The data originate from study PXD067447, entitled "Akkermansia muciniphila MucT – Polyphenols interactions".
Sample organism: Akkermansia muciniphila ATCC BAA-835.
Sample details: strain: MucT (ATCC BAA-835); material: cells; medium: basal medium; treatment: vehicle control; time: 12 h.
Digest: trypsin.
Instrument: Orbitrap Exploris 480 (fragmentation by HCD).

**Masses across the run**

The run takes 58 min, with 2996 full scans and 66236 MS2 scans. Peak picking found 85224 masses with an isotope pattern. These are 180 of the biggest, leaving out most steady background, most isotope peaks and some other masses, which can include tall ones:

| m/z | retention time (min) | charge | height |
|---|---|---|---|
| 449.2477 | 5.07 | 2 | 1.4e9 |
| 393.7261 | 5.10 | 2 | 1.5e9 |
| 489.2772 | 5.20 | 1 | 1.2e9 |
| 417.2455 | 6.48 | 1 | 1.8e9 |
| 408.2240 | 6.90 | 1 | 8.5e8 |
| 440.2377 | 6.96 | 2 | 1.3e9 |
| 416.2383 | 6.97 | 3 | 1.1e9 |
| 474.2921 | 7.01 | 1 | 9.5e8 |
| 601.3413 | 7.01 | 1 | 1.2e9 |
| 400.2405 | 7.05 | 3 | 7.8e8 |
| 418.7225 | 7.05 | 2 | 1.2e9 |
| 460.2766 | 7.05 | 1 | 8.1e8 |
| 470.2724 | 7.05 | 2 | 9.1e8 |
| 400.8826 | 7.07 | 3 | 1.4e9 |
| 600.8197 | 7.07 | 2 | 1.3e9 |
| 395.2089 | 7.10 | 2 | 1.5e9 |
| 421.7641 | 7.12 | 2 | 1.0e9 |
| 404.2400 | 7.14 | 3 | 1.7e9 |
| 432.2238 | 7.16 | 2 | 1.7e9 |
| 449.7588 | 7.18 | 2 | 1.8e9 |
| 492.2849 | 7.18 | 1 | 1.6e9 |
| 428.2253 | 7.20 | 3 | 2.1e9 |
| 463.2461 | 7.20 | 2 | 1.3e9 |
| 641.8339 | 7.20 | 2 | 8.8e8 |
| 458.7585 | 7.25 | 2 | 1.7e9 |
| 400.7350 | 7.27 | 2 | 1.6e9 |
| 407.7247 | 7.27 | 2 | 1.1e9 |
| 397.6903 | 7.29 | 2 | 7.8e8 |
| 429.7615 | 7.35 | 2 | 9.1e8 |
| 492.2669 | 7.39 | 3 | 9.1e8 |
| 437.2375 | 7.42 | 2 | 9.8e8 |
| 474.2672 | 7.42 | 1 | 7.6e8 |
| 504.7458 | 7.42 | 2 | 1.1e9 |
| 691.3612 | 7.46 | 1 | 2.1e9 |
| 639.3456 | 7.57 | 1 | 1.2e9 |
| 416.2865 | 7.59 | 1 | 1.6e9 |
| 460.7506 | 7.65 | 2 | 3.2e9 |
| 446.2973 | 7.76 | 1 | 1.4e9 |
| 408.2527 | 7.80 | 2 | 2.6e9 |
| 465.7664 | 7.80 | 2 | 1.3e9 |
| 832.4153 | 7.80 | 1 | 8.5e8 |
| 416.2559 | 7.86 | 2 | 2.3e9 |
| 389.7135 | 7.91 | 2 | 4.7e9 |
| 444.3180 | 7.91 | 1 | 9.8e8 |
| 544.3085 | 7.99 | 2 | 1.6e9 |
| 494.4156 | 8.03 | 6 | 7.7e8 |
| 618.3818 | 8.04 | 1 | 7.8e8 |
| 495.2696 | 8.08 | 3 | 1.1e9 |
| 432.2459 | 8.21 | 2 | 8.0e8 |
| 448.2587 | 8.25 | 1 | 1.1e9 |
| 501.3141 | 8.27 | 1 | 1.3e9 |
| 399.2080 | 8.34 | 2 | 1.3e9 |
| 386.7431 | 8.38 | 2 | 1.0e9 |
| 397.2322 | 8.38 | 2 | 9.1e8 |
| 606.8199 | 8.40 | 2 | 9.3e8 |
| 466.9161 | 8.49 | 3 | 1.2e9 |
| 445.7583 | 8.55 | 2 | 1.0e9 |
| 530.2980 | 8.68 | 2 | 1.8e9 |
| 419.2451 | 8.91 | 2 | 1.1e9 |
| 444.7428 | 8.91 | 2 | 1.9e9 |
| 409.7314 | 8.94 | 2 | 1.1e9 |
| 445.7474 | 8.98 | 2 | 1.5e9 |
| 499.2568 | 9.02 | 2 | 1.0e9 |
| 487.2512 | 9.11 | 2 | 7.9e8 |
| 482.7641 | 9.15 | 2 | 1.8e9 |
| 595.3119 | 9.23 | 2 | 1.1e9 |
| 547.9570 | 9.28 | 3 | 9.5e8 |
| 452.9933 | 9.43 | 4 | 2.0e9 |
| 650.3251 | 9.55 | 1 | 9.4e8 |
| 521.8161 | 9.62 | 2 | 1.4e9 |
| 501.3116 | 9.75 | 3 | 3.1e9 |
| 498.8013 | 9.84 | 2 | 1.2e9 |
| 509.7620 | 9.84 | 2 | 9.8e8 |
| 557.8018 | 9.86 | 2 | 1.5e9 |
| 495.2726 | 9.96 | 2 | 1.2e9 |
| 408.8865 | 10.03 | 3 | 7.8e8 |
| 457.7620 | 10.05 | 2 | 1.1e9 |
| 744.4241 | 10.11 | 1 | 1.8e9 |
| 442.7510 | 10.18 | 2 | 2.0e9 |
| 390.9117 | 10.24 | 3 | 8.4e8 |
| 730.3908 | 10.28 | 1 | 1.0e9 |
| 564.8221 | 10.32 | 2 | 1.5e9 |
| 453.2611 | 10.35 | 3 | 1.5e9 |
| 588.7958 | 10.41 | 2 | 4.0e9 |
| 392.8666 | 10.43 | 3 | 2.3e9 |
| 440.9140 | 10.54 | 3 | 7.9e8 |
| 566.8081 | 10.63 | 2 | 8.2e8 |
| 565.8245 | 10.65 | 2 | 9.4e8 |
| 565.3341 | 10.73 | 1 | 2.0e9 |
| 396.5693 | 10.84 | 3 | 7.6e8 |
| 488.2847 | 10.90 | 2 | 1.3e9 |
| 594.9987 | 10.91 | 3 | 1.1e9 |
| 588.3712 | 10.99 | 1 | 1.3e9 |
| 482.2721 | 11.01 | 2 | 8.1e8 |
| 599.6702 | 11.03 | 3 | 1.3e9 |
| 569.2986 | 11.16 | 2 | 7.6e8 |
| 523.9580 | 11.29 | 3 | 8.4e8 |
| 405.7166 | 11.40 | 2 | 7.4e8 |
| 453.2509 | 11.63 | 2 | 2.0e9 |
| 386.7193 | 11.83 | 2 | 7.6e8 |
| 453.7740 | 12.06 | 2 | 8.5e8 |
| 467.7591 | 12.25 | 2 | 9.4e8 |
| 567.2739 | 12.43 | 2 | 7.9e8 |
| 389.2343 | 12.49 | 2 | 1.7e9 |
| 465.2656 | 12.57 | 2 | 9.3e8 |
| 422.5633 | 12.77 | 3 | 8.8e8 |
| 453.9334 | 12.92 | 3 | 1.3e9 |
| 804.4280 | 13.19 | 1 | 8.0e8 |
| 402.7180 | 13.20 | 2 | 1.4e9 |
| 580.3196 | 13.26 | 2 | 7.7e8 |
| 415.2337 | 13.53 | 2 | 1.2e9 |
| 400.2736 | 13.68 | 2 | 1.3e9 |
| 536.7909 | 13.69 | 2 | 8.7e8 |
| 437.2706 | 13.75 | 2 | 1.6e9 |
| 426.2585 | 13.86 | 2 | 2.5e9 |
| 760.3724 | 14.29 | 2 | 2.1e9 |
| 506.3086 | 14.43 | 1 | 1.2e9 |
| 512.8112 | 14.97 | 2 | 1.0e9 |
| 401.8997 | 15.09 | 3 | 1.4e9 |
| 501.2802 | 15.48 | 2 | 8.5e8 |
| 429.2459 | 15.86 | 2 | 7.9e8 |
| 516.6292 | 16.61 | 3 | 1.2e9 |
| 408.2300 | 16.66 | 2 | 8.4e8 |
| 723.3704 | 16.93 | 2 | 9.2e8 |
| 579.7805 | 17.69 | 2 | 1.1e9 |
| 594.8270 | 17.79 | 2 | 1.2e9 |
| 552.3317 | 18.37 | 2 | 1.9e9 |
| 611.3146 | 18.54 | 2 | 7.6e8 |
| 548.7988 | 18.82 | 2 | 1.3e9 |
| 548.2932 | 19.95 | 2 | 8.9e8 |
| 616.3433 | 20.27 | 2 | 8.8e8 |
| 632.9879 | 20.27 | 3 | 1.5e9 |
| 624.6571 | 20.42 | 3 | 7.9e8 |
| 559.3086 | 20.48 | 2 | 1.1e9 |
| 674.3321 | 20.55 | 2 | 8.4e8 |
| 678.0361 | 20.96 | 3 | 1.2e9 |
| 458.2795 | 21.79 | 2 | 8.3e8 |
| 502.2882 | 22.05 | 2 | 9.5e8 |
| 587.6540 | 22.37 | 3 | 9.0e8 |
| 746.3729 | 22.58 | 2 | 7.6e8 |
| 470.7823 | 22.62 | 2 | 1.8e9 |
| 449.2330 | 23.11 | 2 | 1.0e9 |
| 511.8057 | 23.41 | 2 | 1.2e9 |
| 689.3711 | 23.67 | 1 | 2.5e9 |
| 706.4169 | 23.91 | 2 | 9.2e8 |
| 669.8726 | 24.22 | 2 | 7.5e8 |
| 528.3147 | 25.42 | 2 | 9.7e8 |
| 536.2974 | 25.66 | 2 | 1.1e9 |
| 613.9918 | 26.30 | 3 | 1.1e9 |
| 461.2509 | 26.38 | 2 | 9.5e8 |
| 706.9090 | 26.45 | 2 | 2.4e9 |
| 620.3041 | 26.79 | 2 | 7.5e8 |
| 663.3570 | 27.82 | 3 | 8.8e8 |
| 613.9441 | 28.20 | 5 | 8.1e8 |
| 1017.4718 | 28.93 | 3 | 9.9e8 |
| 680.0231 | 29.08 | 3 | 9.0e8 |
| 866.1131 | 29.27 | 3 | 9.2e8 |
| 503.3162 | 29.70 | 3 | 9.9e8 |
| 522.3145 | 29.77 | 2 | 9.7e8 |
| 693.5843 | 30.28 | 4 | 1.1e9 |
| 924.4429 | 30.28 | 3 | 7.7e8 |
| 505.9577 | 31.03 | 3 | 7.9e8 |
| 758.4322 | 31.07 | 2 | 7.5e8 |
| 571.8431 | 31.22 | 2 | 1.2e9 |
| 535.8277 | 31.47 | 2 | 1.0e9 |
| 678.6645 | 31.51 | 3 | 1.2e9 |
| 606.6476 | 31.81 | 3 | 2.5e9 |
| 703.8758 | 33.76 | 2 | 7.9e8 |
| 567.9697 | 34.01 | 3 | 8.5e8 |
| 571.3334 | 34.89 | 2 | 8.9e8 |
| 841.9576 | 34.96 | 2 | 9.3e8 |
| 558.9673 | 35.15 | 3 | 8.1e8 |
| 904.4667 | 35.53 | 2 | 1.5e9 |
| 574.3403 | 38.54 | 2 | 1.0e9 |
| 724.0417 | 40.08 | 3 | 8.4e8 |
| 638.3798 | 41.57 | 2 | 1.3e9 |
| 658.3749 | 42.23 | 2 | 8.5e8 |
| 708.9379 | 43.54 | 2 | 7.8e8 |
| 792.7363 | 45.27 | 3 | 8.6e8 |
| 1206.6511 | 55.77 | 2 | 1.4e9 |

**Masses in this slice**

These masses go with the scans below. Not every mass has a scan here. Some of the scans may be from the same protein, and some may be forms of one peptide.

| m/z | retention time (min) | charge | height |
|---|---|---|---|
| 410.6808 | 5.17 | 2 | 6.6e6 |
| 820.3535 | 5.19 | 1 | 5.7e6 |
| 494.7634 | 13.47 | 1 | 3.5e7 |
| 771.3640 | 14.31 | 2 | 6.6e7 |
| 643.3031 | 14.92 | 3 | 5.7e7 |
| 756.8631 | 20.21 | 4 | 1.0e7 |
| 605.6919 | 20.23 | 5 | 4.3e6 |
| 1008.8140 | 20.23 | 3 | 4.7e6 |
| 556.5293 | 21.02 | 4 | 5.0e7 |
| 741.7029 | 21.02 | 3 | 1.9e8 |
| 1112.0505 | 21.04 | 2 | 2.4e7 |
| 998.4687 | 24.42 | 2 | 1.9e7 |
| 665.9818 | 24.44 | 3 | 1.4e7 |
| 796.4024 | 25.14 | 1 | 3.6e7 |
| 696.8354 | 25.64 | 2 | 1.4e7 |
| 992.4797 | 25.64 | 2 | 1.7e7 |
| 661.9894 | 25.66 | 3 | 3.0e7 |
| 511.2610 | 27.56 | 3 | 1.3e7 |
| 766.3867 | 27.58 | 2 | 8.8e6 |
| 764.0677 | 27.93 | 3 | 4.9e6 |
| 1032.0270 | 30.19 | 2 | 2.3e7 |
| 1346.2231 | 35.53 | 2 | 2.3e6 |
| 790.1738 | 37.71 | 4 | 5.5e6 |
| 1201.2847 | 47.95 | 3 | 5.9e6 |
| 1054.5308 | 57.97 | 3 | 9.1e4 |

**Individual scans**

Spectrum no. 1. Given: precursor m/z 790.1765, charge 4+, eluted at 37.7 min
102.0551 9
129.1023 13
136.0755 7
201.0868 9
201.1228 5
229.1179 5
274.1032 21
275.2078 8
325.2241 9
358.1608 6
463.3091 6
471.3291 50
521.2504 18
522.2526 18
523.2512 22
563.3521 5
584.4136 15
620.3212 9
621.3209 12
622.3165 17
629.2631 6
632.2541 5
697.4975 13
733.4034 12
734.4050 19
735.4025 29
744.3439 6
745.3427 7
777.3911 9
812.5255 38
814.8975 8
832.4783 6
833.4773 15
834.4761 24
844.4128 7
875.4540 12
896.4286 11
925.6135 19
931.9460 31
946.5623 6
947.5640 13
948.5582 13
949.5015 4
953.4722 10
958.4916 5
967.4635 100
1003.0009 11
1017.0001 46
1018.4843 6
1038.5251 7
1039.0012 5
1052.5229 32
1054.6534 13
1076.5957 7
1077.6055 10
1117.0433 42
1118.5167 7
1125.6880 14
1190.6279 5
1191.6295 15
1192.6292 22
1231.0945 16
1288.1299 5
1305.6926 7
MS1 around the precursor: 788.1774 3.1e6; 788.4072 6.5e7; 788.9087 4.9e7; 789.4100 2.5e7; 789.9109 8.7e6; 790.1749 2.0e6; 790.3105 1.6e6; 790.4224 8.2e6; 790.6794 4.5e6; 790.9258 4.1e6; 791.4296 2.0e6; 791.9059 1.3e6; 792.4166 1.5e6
Fragment matches:
mz,ion
102.0551,E immonium
129.1023,y1-H2O
136.0755,Y immonium
201.0868,internal-EA
201.1228,internal-LS
229.1179,internal-LD
275.2078,y2
325.2241,internal-PVK
358.1608,internal-ELD
463.3091,y8++
471.3291,y4
563.3521,y10++
584.4136,y5
697.4975,y6
812.5255,y7
814.8975,b14++
896.4286,b15++
925.6135,y8
931.9460,b16++
967.4635,b17++
1017.0001,b18++
1052.5229,b19++
1054.6534,y9
1117.0433,b20++
1125.6880,y10
1231.0945,b22++
Interpretation: YFRFSALSEAQGRDYAAVAELDIIPVKK (90%)
Protein: beta-galactosidase (Amuc_0824, B2UQC2)

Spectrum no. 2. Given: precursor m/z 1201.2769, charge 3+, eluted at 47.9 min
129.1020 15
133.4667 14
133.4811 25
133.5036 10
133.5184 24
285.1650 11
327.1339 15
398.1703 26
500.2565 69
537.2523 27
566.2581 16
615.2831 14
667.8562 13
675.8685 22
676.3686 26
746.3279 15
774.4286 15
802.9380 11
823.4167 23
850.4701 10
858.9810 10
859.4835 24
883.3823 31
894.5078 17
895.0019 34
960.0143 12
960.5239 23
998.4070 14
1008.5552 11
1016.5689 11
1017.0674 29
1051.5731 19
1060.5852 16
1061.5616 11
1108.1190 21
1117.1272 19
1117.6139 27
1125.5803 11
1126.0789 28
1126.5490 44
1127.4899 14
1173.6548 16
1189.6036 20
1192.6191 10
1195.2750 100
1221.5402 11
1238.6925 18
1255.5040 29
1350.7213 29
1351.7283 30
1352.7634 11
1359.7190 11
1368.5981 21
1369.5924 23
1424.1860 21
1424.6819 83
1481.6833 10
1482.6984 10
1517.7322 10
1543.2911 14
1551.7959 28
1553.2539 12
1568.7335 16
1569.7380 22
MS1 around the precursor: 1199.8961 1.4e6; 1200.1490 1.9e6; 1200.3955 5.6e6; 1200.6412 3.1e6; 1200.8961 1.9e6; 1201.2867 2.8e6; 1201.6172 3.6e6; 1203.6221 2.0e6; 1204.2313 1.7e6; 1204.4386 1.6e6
Fragment matches: none made
Interpretation: none found

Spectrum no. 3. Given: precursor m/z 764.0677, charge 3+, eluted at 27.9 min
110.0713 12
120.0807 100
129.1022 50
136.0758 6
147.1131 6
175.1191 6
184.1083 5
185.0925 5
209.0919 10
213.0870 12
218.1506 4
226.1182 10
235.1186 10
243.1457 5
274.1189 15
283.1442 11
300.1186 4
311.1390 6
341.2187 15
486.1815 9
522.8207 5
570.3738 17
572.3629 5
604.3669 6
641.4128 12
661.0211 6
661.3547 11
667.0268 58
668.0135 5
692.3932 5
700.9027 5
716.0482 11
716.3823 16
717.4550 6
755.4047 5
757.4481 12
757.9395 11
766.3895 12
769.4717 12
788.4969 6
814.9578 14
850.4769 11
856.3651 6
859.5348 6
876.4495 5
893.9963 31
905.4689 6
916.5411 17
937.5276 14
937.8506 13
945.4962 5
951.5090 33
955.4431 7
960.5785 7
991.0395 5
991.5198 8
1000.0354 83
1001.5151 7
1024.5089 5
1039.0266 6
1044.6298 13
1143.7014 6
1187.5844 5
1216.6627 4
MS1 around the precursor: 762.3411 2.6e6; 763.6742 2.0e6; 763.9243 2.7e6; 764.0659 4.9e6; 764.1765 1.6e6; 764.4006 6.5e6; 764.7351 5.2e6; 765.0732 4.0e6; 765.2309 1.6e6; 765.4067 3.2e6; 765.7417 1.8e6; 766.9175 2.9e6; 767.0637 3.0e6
Fragment matches:
mz,ion
120.0807,F immonium
175.1191,y1
185.0925,internal-PD-CO
213.0870,internal-PD
274.1189,b3-H2O
300.1186,internal-PDS
486.1815,internal-PDSAD
522.8207,y9++
570.3738,y5
641.4128,y6
667.0268,y18+++
692.3932,y12-NH3++
700.9027,y12++
716.0482,y19+++
716.3823,y19+++ iso1
757.4481,y13++
769.4717,y7
814.9578,y14++
850.4769,y15++
893.9963,y16++
916.5411,y8
951.5090,y17++
991.0395,y18-H2O++
991.5198,y18-NH3++
1000.0354,y18++
1044.6298,y9
1143.7014,y10
Interpretation: GSFPDSADLQEVKFQAPVKAR (99%)
Protein: beta-galactosidase (Amuc_0824, B2UQC2)

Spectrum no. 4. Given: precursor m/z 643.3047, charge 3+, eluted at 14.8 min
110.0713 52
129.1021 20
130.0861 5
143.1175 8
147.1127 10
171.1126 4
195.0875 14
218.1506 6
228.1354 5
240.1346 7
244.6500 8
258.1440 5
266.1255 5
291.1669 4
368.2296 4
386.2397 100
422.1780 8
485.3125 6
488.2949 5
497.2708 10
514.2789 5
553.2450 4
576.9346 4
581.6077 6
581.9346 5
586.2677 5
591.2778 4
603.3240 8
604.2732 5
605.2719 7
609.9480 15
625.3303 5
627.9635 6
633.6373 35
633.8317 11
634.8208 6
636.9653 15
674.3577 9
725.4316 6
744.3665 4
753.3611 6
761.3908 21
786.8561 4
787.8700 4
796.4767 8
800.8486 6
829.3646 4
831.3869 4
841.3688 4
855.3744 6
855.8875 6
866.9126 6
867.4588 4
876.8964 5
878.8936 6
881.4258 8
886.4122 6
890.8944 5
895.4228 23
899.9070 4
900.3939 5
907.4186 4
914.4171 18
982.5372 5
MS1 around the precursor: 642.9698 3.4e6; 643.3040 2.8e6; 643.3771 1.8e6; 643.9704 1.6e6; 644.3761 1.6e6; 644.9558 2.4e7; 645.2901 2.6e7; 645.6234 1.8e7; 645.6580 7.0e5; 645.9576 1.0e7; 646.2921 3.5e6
Fragment matches: none made
Interpretation: unidentified

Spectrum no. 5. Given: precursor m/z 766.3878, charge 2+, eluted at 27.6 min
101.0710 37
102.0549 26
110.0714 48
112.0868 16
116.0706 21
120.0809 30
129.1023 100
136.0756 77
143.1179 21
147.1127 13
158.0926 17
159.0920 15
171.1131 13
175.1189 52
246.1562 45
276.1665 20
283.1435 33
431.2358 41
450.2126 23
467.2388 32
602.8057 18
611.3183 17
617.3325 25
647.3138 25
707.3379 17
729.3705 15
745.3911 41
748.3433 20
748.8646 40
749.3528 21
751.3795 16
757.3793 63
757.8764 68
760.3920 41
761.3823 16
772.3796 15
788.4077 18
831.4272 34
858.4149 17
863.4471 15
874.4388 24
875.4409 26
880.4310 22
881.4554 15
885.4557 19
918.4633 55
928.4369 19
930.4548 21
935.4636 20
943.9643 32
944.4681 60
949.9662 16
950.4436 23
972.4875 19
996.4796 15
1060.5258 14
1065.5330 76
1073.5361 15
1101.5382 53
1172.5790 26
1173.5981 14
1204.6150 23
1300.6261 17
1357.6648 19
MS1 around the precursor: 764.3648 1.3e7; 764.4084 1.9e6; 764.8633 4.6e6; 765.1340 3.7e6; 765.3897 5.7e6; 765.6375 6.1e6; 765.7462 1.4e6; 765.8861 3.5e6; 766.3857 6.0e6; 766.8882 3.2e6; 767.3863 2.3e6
Fragment matches:
mz,ion
101.0710,Q immonium
102.0549,E immonium
112.0868,R-NH3 immonium
120.0809,F immonium
136.0756,Y immonium
158.0926,y1-NH3
175.1189,y1
283.1435,a2
431.2358,y4
450.2126,b3-NH3
467.2388,b3
602.8057,y11-NH3++
611.3183,y11++
647.3138,y6
757.3793,prec-H2O++
757.8764,prec-NH3++
760.3920,y7
772.3796,b6
831.4272,y8
885.4557,b7
918.4633,y9
972.4875,b8
1065.5330,y10
1073.5361,a9
1101.5382,b9
1172.5790,b10
1204.6150,y11-NH3
1300.6261,b11
1357.6648,b12
Interpretation: YFRFSALSEAQGR (99%)
Protein: beta-galactosidase (Amuc_0824, B2UQC2)

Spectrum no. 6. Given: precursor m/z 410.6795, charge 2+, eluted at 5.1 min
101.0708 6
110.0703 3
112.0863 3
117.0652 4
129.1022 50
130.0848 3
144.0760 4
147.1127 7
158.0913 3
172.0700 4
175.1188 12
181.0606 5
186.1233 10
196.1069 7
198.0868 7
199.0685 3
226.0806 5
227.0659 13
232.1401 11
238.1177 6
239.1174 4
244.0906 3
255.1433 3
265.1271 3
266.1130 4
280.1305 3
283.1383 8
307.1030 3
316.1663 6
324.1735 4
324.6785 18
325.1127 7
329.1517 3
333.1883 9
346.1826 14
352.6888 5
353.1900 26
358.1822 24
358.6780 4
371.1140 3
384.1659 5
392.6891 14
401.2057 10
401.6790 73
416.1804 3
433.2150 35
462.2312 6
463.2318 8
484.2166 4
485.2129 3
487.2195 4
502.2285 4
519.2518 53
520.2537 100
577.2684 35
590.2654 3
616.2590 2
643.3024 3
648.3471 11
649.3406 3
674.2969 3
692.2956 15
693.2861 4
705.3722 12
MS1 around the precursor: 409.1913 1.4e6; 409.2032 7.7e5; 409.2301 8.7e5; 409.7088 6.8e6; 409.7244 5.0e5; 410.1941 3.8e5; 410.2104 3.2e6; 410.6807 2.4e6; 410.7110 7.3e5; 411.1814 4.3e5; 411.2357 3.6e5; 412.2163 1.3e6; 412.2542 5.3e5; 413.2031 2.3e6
Fragment matches:
mz,ion
101.0708,a1
112.0863,R-NH3 immonium
144.0760,internal-NG-CO
158.0913,y1-NH3
172.0700,internal-NG
175.1188,y1
226.0806,b2-H2O
227.0659,b2-NH3
232.1401,y2
244.0906,b2
280.1305,y6-H2O++
346.1826,y3
401.6790,prec-H2O++
433.2150,y4
577.2684,y6
692.2956,y7
Interpretation: QDGSSNGR (99%)
Protein: beta-galactosidase (Amuc_0824, B2UQC2)

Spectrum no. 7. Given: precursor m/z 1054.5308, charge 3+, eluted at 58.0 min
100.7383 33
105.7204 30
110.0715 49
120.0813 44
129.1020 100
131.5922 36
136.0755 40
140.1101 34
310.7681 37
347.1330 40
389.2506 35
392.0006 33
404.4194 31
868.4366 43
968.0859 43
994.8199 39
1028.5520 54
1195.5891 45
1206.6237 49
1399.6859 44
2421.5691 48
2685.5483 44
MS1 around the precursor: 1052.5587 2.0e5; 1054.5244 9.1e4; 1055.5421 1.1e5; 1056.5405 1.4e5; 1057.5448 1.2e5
Fragment matches: none made
Interpretation: no peptide assigned

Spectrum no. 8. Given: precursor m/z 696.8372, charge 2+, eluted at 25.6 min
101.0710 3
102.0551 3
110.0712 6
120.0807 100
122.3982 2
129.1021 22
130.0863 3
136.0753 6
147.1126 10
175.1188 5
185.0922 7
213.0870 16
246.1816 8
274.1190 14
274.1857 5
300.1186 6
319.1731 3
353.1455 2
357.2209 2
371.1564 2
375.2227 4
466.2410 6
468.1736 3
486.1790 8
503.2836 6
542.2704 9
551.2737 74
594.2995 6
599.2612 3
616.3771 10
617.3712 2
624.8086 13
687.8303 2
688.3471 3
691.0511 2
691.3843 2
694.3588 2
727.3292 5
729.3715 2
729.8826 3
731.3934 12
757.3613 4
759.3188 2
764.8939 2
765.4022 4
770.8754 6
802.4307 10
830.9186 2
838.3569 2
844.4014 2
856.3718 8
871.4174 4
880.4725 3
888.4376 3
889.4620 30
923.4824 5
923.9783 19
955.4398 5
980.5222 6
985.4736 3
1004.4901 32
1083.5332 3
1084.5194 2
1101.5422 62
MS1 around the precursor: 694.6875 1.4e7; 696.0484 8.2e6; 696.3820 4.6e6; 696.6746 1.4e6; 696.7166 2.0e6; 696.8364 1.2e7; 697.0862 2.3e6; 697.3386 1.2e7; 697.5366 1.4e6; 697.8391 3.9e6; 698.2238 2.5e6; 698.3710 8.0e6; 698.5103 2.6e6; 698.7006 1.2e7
Compared with scan 3, this peptide measures about 897.52 Da lighter. Moved by the same mass, divided by the ion's charge: that scan's y9 to 147.1126 (y1 here), y10 to 246.1816 (y2 here), y18++ to 551.2737 (y10++ here).
Fragment matches:
mz,ion
101.0710,Q immonium
102.0551,E immonium
120.0807,F immonium
129.1021,y1-H2O
130.0863,y1-NH3
147.1126,y1
185.0922,internal-PD-CO
213.0870,internal-PD
246.1816,y2
274.1190,b3-H2O
300.1186,internal-PDS
371.1564,internal-PDSA
375.2227,y3
503.2836,y4
542.2704,y10-H2O++
551.2737,y10++
624.8086,y11++
687.8303,prec-H2O++
731.3934,y6
802.4307,y7
889.4620,y8
1004.4901,y9
1083.5332,y10-H2O
1084.5194,y10-NH3
1101.5422,y10
Interpretation: GSFPDSADLQEVK (99%)
Protein: beta-galactosidase (Amuc_0824, B2UQC2)

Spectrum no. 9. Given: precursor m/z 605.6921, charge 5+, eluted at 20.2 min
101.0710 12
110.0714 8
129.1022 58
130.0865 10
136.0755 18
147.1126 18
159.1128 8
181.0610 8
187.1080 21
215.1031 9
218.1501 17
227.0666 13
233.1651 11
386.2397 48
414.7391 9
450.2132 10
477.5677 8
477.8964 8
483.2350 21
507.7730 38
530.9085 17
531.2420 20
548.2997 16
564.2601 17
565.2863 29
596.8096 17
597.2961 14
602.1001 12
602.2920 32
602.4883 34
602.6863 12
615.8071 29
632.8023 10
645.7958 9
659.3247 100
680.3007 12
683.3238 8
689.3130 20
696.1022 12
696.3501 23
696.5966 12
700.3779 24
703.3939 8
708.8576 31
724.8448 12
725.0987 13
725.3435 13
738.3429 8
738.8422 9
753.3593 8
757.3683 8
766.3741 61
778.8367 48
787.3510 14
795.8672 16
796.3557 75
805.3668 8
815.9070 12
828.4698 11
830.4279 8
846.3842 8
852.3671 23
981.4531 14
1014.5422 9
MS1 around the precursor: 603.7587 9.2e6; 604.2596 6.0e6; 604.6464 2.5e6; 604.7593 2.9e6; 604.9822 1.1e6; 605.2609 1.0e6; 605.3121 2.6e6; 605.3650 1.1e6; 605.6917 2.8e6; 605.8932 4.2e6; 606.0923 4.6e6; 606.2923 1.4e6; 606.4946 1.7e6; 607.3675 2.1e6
Fragment matches:
mz,ion
101.0710,a1
129.1022,y1-H2O
130.0865,y1-NH3
136.0755,Y immonium
147.1126,y1
159.1128,internal-SV-CO
187.1080,internal-SV
215.1031,internal-VD
218.1501,y2
227.0666,b2-NH3
386.2397,y4
414.7391,y7++
483.2350,internal-WQPA
507.7730,y9++
564.2601,b11-NH3++
565.2863,y10++
602.2920,prec-NH3^5
602.4883,prec-NH3^5 iso1
602.6863,prec-NH3^5 iso2
615.8071,y11++
645.7958,b12-NH3++
659.3247,y12++
689.3130,b13-NH3++
700.3779,y6
708.8576,y13++
738.3429,b14-H2O++
738.8422,b14-NH3++
757.3683,y14-H2O++
766.3741,y14++
795.8672,b15-H2O++
796.3557,b15-NH3++
815.9070,y15++
828.4698,y7
1014.5422,y9
Interpretation: QDGSSNGRVKDYSVDVSTDGEKWQPAAK (90%)
Protein: beta-galactosidase (Amuc_0824, B2UQC2)

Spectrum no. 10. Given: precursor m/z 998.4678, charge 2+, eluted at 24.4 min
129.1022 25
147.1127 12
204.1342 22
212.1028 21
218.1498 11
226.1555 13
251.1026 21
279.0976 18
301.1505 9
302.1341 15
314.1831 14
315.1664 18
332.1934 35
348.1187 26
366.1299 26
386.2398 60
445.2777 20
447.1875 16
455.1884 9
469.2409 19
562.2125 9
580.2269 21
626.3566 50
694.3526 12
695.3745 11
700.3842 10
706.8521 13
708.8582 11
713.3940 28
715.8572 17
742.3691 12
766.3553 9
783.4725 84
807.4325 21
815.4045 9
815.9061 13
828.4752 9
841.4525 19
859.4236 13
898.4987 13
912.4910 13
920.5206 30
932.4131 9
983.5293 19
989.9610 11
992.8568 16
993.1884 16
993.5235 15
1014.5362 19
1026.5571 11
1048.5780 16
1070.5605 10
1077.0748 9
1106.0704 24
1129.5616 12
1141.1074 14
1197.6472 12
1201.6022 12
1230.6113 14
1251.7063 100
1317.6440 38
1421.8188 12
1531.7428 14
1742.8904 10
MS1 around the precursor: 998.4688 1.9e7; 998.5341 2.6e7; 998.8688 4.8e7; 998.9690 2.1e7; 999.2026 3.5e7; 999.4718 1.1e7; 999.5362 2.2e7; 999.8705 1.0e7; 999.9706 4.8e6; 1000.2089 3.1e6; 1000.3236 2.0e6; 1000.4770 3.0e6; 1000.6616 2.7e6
Relative to scan 9, the neutral mass is about 1028.50 Da lighter. Shared peaks include scan 9's y1, y2, y4, y6, y7, y9, y13++ and y15++.
Fragment matches:
mz,ion
129.1022,y1-H2O
147.1127,y1
218.1498,y2
251.1026,a2
279.0976,b2
302.1341,internal-SVD
315.1664,internal-GEK
348.1187,b3-H2O
366.1299,b3
386.2398,y4
447.1875,b4-H2O
562.2125,b5-H2O
580.2269,b5
700.3842,y6
708.8582,y13++
815.9061,y15++
828.4752,y7
859.4236,y16++
989.9610,prec-NH3++
1014.5362,y9
1129.5616,y10
1230.6113,y11
1317.6440,y12
1531.7428,y14
Interpretation: DYSVDVSTDGEKWQPAAK (99%)
Protein: beta-galactosidase (Amuc_0824, B2UQC2)

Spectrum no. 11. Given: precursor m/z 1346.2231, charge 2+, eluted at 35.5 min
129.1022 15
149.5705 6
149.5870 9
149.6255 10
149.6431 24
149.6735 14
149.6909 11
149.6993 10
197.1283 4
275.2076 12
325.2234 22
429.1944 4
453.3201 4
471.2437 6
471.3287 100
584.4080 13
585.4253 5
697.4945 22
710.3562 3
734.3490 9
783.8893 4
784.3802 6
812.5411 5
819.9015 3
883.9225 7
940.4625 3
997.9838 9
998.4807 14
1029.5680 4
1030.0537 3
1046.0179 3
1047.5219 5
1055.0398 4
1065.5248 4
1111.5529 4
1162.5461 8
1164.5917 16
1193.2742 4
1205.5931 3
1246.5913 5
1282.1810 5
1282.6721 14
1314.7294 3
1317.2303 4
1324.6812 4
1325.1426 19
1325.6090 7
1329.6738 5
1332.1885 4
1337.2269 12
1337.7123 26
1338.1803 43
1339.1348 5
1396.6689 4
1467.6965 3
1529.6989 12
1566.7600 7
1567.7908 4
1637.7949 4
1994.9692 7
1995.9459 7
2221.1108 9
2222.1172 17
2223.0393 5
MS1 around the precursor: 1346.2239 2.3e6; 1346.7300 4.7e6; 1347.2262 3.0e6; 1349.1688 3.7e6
Against scan 1, the neutral mass is about 466.25 Da lighter. Shared peaks include scan 1's y2, y4, y5 and y6. Moved by the same mass, divided by the ion's charge: scan 1's b17++ to 734.3490 (b14++ here), b18++ to 783.8893 (b15++ here), b20++ to 883.9225 (b17++ here), b22++ to 997.9838 (b19++ here).
Fragment matches:
mz,ion
129.1022,y1-H2O
197.1283,internal-PV
275.2076,y2
325.2234,internal-PVK
453.3201,y4-H2O
471.2437,internal-ELDI
471.3287,y4
584.4080,y5
697.4945,y6
734.3490,b14++
783.8893,b15++
883.9225,b17++
940.4625,b18++
997.9838,b19++
998.4807,b19++ iso1
1046.0179,b20-NH3++
1047.5219,b10
1162.5461,b11
1325.6090,b12
1337.2269,prec-H2O++
1337.7123,prec-NH3++
1396.6689,b13
1467.6965,b14
1566.7600,b15
1637.7949,b16
1994.9692,b19
2221.1108,b21
2222.1172,b21 iso1
Interpretation: FSALSEAQGRDYAAVAELDIIPVKK (99%)
Protein: beta-galactosidase (Amuc_0824, B2UQC2)

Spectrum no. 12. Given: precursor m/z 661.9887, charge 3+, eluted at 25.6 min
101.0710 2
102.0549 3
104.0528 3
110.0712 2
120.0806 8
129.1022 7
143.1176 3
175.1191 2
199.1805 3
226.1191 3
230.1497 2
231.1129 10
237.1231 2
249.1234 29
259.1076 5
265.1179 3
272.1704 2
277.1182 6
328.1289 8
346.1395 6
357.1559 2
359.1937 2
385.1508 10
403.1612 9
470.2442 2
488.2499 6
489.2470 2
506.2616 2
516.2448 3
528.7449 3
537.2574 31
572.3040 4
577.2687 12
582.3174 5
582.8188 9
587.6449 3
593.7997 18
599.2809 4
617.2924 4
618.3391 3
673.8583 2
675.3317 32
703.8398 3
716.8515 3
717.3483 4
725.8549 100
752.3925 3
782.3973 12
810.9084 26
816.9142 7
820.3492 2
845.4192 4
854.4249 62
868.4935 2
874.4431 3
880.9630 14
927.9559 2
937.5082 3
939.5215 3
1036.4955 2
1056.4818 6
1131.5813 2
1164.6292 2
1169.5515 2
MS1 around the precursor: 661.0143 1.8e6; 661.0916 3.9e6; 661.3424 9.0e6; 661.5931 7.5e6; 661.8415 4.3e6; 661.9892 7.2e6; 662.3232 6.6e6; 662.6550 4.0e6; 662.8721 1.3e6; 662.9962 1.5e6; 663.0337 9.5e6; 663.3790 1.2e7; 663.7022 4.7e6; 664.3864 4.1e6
Fragment matches:
mz,ion
101.0710,Q immonium
102.0549,a1
120.0806,F immonium
175.1191,y1
237.1231,internal-TY-CO
249.1234,a2
259.1076,b2-H2O
265.1179,internal-TY
277.1182,b2
346.1395,b3-H2O
359.1937,internal-SGIT
403.1612,b4-H2O
516.2448,b5-H2O
528.7449,y10-NH3++
537.2574,y10++
577.2687,y6
593.7997,y11++
617.2924,b6-H2O
675.3317,y12++
716.8515,y13-H2O++
717.3483,y13-NH3++
725.8549,y13++
782.3973,y14++
810.9084,y15++
820.3492,y8
845.4192,y16-H2O++
854.4249,y16++
927.9559,y17++
1056.4818,y10-NH3
Interpretation: EFSGITYLPRQDGSSNGR (99%)
Protein: beta-galactosidase (Amuc_0824, B2UQC2)

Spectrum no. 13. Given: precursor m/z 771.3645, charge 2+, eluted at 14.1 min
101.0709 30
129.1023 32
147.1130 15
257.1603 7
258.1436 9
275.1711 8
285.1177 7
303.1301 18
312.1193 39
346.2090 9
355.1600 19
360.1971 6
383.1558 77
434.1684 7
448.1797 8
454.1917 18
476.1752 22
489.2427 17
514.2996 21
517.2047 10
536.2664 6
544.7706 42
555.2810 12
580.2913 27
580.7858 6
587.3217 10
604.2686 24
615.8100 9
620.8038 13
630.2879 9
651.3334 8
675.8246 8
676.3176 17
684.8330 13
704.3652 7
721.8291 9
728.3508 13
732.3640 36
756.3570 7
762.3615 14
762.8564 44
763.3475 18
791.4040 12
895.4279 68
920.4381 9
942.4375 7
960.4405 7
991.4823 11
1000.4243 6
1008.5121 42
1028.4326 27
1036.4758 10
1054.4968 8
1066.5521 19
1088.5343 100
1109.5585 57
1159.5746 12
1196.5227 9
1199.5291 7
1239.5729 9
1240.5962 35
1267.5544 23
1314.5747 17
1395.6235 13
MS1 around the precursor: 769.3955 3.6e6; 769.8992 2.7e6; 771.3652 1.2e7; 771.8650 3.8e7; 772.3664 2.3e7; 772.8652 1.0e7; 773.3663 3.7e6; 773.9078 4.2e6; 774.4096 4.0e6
Fragment matches:
mz,ion
129.1023,y1-H2O
147.1130,y1
258.1436,y2-H2O
489.2427,b4-NH3
721.8291,y13++
762.3615,prec-H2O++
762.8564,prec-NH3++
1036.4758,y10
1199.5291,y11
1314.5747,y12
1395.6235,b13
Interpretation: VKDYSVDVSTDGEK (90%)
Protein: beta-galactosidase (Amuc_0824, B2UQC2)
Further peaks fit a co-eluting peptide: SSQMTLYKDEQGR (2+, m/z 771.86): b3 303.1301, y3 360.1971, b4 434.1684, y5 604.2686, y6 732.3640, y7 895.4279, y8 1008.5121, y9 1109.5585, y10 1240.5962

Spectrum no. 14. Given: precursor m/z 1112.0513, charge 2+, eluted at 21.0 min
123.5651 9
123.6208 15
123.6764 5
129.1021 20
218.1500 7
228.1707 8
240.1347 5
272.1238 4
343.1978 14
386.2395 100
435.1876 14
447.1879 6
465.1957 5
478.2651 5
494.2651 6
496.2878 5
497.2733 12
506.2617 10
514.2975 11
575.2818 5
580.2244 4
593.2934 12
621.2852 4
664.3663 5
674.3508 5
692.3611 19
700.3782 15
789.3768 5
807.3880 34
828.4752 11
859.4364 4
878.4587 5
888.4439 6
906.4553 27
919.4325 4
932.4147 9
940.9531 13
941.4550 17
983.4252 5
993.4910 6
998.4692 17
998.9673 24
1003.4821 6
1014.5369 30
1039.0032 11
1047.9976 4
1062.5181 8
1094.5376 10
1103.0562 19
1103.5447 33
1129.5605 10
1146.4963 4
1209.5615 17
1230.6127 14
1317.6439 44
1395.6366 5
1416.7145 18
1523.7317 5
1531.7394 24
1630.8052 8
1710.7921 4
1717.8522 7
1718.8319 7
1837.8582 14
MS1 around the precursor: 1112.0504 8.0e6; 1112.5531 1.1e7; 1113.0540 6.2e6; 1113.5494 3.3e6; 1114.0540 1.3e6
Compared with scan 10, the neutral mass is about 227.17 Da heavier. The peaks in common include that scan's y4, y6, y7, y9, y10, y11, y12 and y14. Moved by the same mass: scan 10's b2 to 506.2617 (b4 here), b3 to 593.2934 (b5 here), b5 to 807.3880 (b7 here).
Fragment matches:
mz,ion
129.1021,y1-H2O
218.1500,y2
228.1707,b2
240.1347,internal-PAA
343.1978,b3
386.2395,y4
465.1957,internal-DYSV
478.2651,a4
497.2733,y5-NH3
506.2617,b4
514.2975,y5
575.2818,b5-H2O
593.2934,b5
664.3663,a6
674.3508,b6-H2O
692.3611,b6
700.3782,y6
789.3768,b7-H2O
807.3880,b7
828.4752,y7
878.4587,a8
888.4439,b8-H2O
906.4553,b8
919.4325,b16++
940.9531,y17++
941.4550,y17++ iso1
993.4910,b9
998.4692,y18++
998.9673,y18++ iso1
1003.4821,b18++
1014.5369,y9
1039.0032,b19++
1062.5181,y19++
1094.5376,b10
1103.0562,prec-H2O++
1103.5447,prec-NH3++
1129.5605,y10
1209.5615,b11
1230.6127,y11
1317.6439,y12
1395.6366,b13
1416.7145,y13
1523.7317,b14
1531.7394,y14
1630.8052,y15
1717.8522,y16
1837.8582,b16
Interpretation: VKDYSVDVSTDGEKWQPAAK (99%)
Protein: beta-galactosidase (Amuc_0824, B2UQC2)

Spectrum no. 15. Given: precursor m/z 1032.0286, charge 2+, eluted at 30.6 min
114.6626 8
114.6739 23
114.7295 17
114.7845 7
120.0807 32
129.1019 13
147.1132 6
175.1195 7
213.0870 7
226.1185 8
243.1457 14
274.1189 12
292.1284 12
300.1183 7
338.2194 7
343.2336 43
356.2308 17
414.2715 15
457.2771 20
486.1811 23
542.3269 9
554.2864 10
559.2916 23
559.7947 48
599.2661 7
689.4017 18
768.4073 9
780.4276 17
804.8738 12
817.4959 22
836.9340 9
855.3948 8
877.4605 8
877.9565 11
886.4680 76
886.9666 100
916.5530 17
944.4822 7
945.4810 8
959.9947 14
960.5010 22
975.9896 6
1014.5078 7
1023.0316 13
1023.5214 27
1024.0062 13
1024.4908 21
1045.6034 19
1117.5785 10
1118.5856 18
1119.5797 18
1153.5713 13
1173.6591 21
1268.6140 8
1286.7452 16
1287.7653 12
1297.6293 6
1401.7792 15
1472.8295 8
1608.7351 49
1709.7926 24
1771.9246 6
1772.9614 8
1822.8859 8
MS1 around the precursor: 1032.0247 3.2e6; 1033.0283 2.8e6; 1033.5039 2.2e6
Compared with scan 3, this peptide measures about 227.14 Da lighter. Shifted by that mass: scan 3's y5 to 343.2336 (y3 here), y6 to 414.2715 (y4 here), y7 to 542.3269 (y5 here), y8 to 689.4017 (y6 here), y9 to 817.4959 (y7 here).
Fragment matches:
mz,ion
120.0807,F immonium
129.1019,y1-H2O
147.1132,y1
274.1189,b3-H2O
292.1284,b3
300.1183,internal-PDS
343.2336,y3
414.2715,y4
486.1811,internal-PDSAD
542.3269,y5
599.2661,internal-PDSADL
689.4017,y6
780.4276,y14++
817.4959,y7
877.4605,y16-H2O++
877.9565,y16-NH3++
886.4680,y16++
886.9666,y16++ iso1
916.5530,y8
959.9947,y17++
960.5010,y17++ iso1
1023.0316,prec-H2O++
1023.5214,prec-NH3++
1045.6034,y9
1173.6591,y10
1286.7452,y11
1401.7792,y12
1472.8295,y13
1771.9246,y16
Interpretation: GSFPDSADLQEVKFQAPVK (99%)
Protein: beta-galactosidase (Amuc_0824, B2UQC2)

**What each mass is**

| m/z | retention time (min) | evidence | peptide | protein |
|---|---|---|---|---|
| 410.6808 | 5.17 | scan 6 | QDGSSNGR | beta-galactosidase (B2UQC2) |
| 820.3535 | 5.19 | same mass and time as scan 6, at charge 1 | QDGSSNGR | beta-galactosidase (B2UQC2) |
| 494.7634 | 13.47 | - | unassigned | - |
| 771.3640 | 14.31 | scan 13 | VKDYSVDVSTDGEK | beta-galactosidase (B2UQC2) |
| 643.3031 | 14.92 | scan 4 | unassigned | - |
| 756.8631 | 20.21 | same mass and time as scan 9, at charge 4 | QDGSSNGRVKDYSVDVSTDGEKWQPAAK | beta-galactosidase (B2UQC2) |
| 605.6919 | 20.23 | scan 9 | QDGSSNGRVKDYSVDVSTDGEKWQPAAK | beta-galactosidase (B2UQC2) |
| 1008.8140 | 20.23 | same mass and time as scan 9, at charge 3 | QDGSSNGRVKDYSVDVSTDGEKWQPAAK | beta-galactosidase (B2UQC2) |
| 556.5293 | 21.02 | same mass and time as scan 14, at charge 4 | VKDYSVDVSTDGEKWQPAAK | beta-galactosidase (B2UQC2) |
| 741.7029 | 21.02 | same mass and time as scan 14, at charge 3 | VKDYSVDVSTDGEKWQPAAK | beta-galactosidase (B2UQC2) |
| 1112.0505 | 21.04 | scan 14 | VKDYSVDVSTDGEKWQPAAK | beta-galactosidase (B2UQC2) |
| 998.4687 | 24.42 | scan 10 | DYSVDVSTDGEKWQPAAK | beta-galactosidase (B2UQC2) |
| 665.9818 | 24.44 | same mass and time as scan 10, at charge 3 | DYSVDVSTDGEKWQPAAK | beta-galactosidase (B2UQC2) |
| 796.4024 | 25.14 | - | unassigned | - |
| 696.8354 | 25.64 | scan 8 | GSFPDSADLQEVK | beta-galactosidase (B2UQC2) |
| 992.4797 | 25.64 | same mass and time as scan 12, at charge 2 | EFSGITYLPRQDGSSNGR | beta-galactosidase (B2UQC2) |
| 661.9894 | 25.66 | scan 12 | EFSGITYLPRQDGSSNGR | beta-galactosidase (B2UQC2) |
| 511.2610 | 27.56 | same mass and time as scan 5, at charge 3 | YFRFSALSEAQGR | beta-galactosidase (B2UQC2) |
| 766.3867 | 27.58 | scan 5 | YFRFSALSEAQGR | beta-galactosidase (B2UQC2) |
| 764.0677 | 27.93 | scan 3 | GSFPDSADLQEVKFQAPVKAR | beta-galactosidase (B2UQC2) |
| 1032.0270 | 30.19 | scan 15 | GSFPDSADLQEVKFQAPVK | beta-galactosidase (B2UQC2) |
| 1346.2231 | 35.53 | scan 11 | FSALSEAQGRDYAAVAELDIIPVKK | beta-galactosidase (B2UQC2) |
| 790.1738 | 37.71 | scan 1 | YFRFSALSEAQGRDYAAVAELDIIPVKK | beta-galactosidase (B2UQC2) |
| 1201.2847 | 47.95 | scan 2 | unassigned | - |
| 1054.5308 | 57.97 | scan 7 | unassigned | - |

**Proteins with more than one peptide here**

- Scans 1, 3, 5, 6, 8, 9, 10, 11, 12, 13, 14 and 15: 12 peptides of beta-galactosidase (Amuc_0824, B2UQC2). These scans cover residues 1178-1264 of its 1264 residues.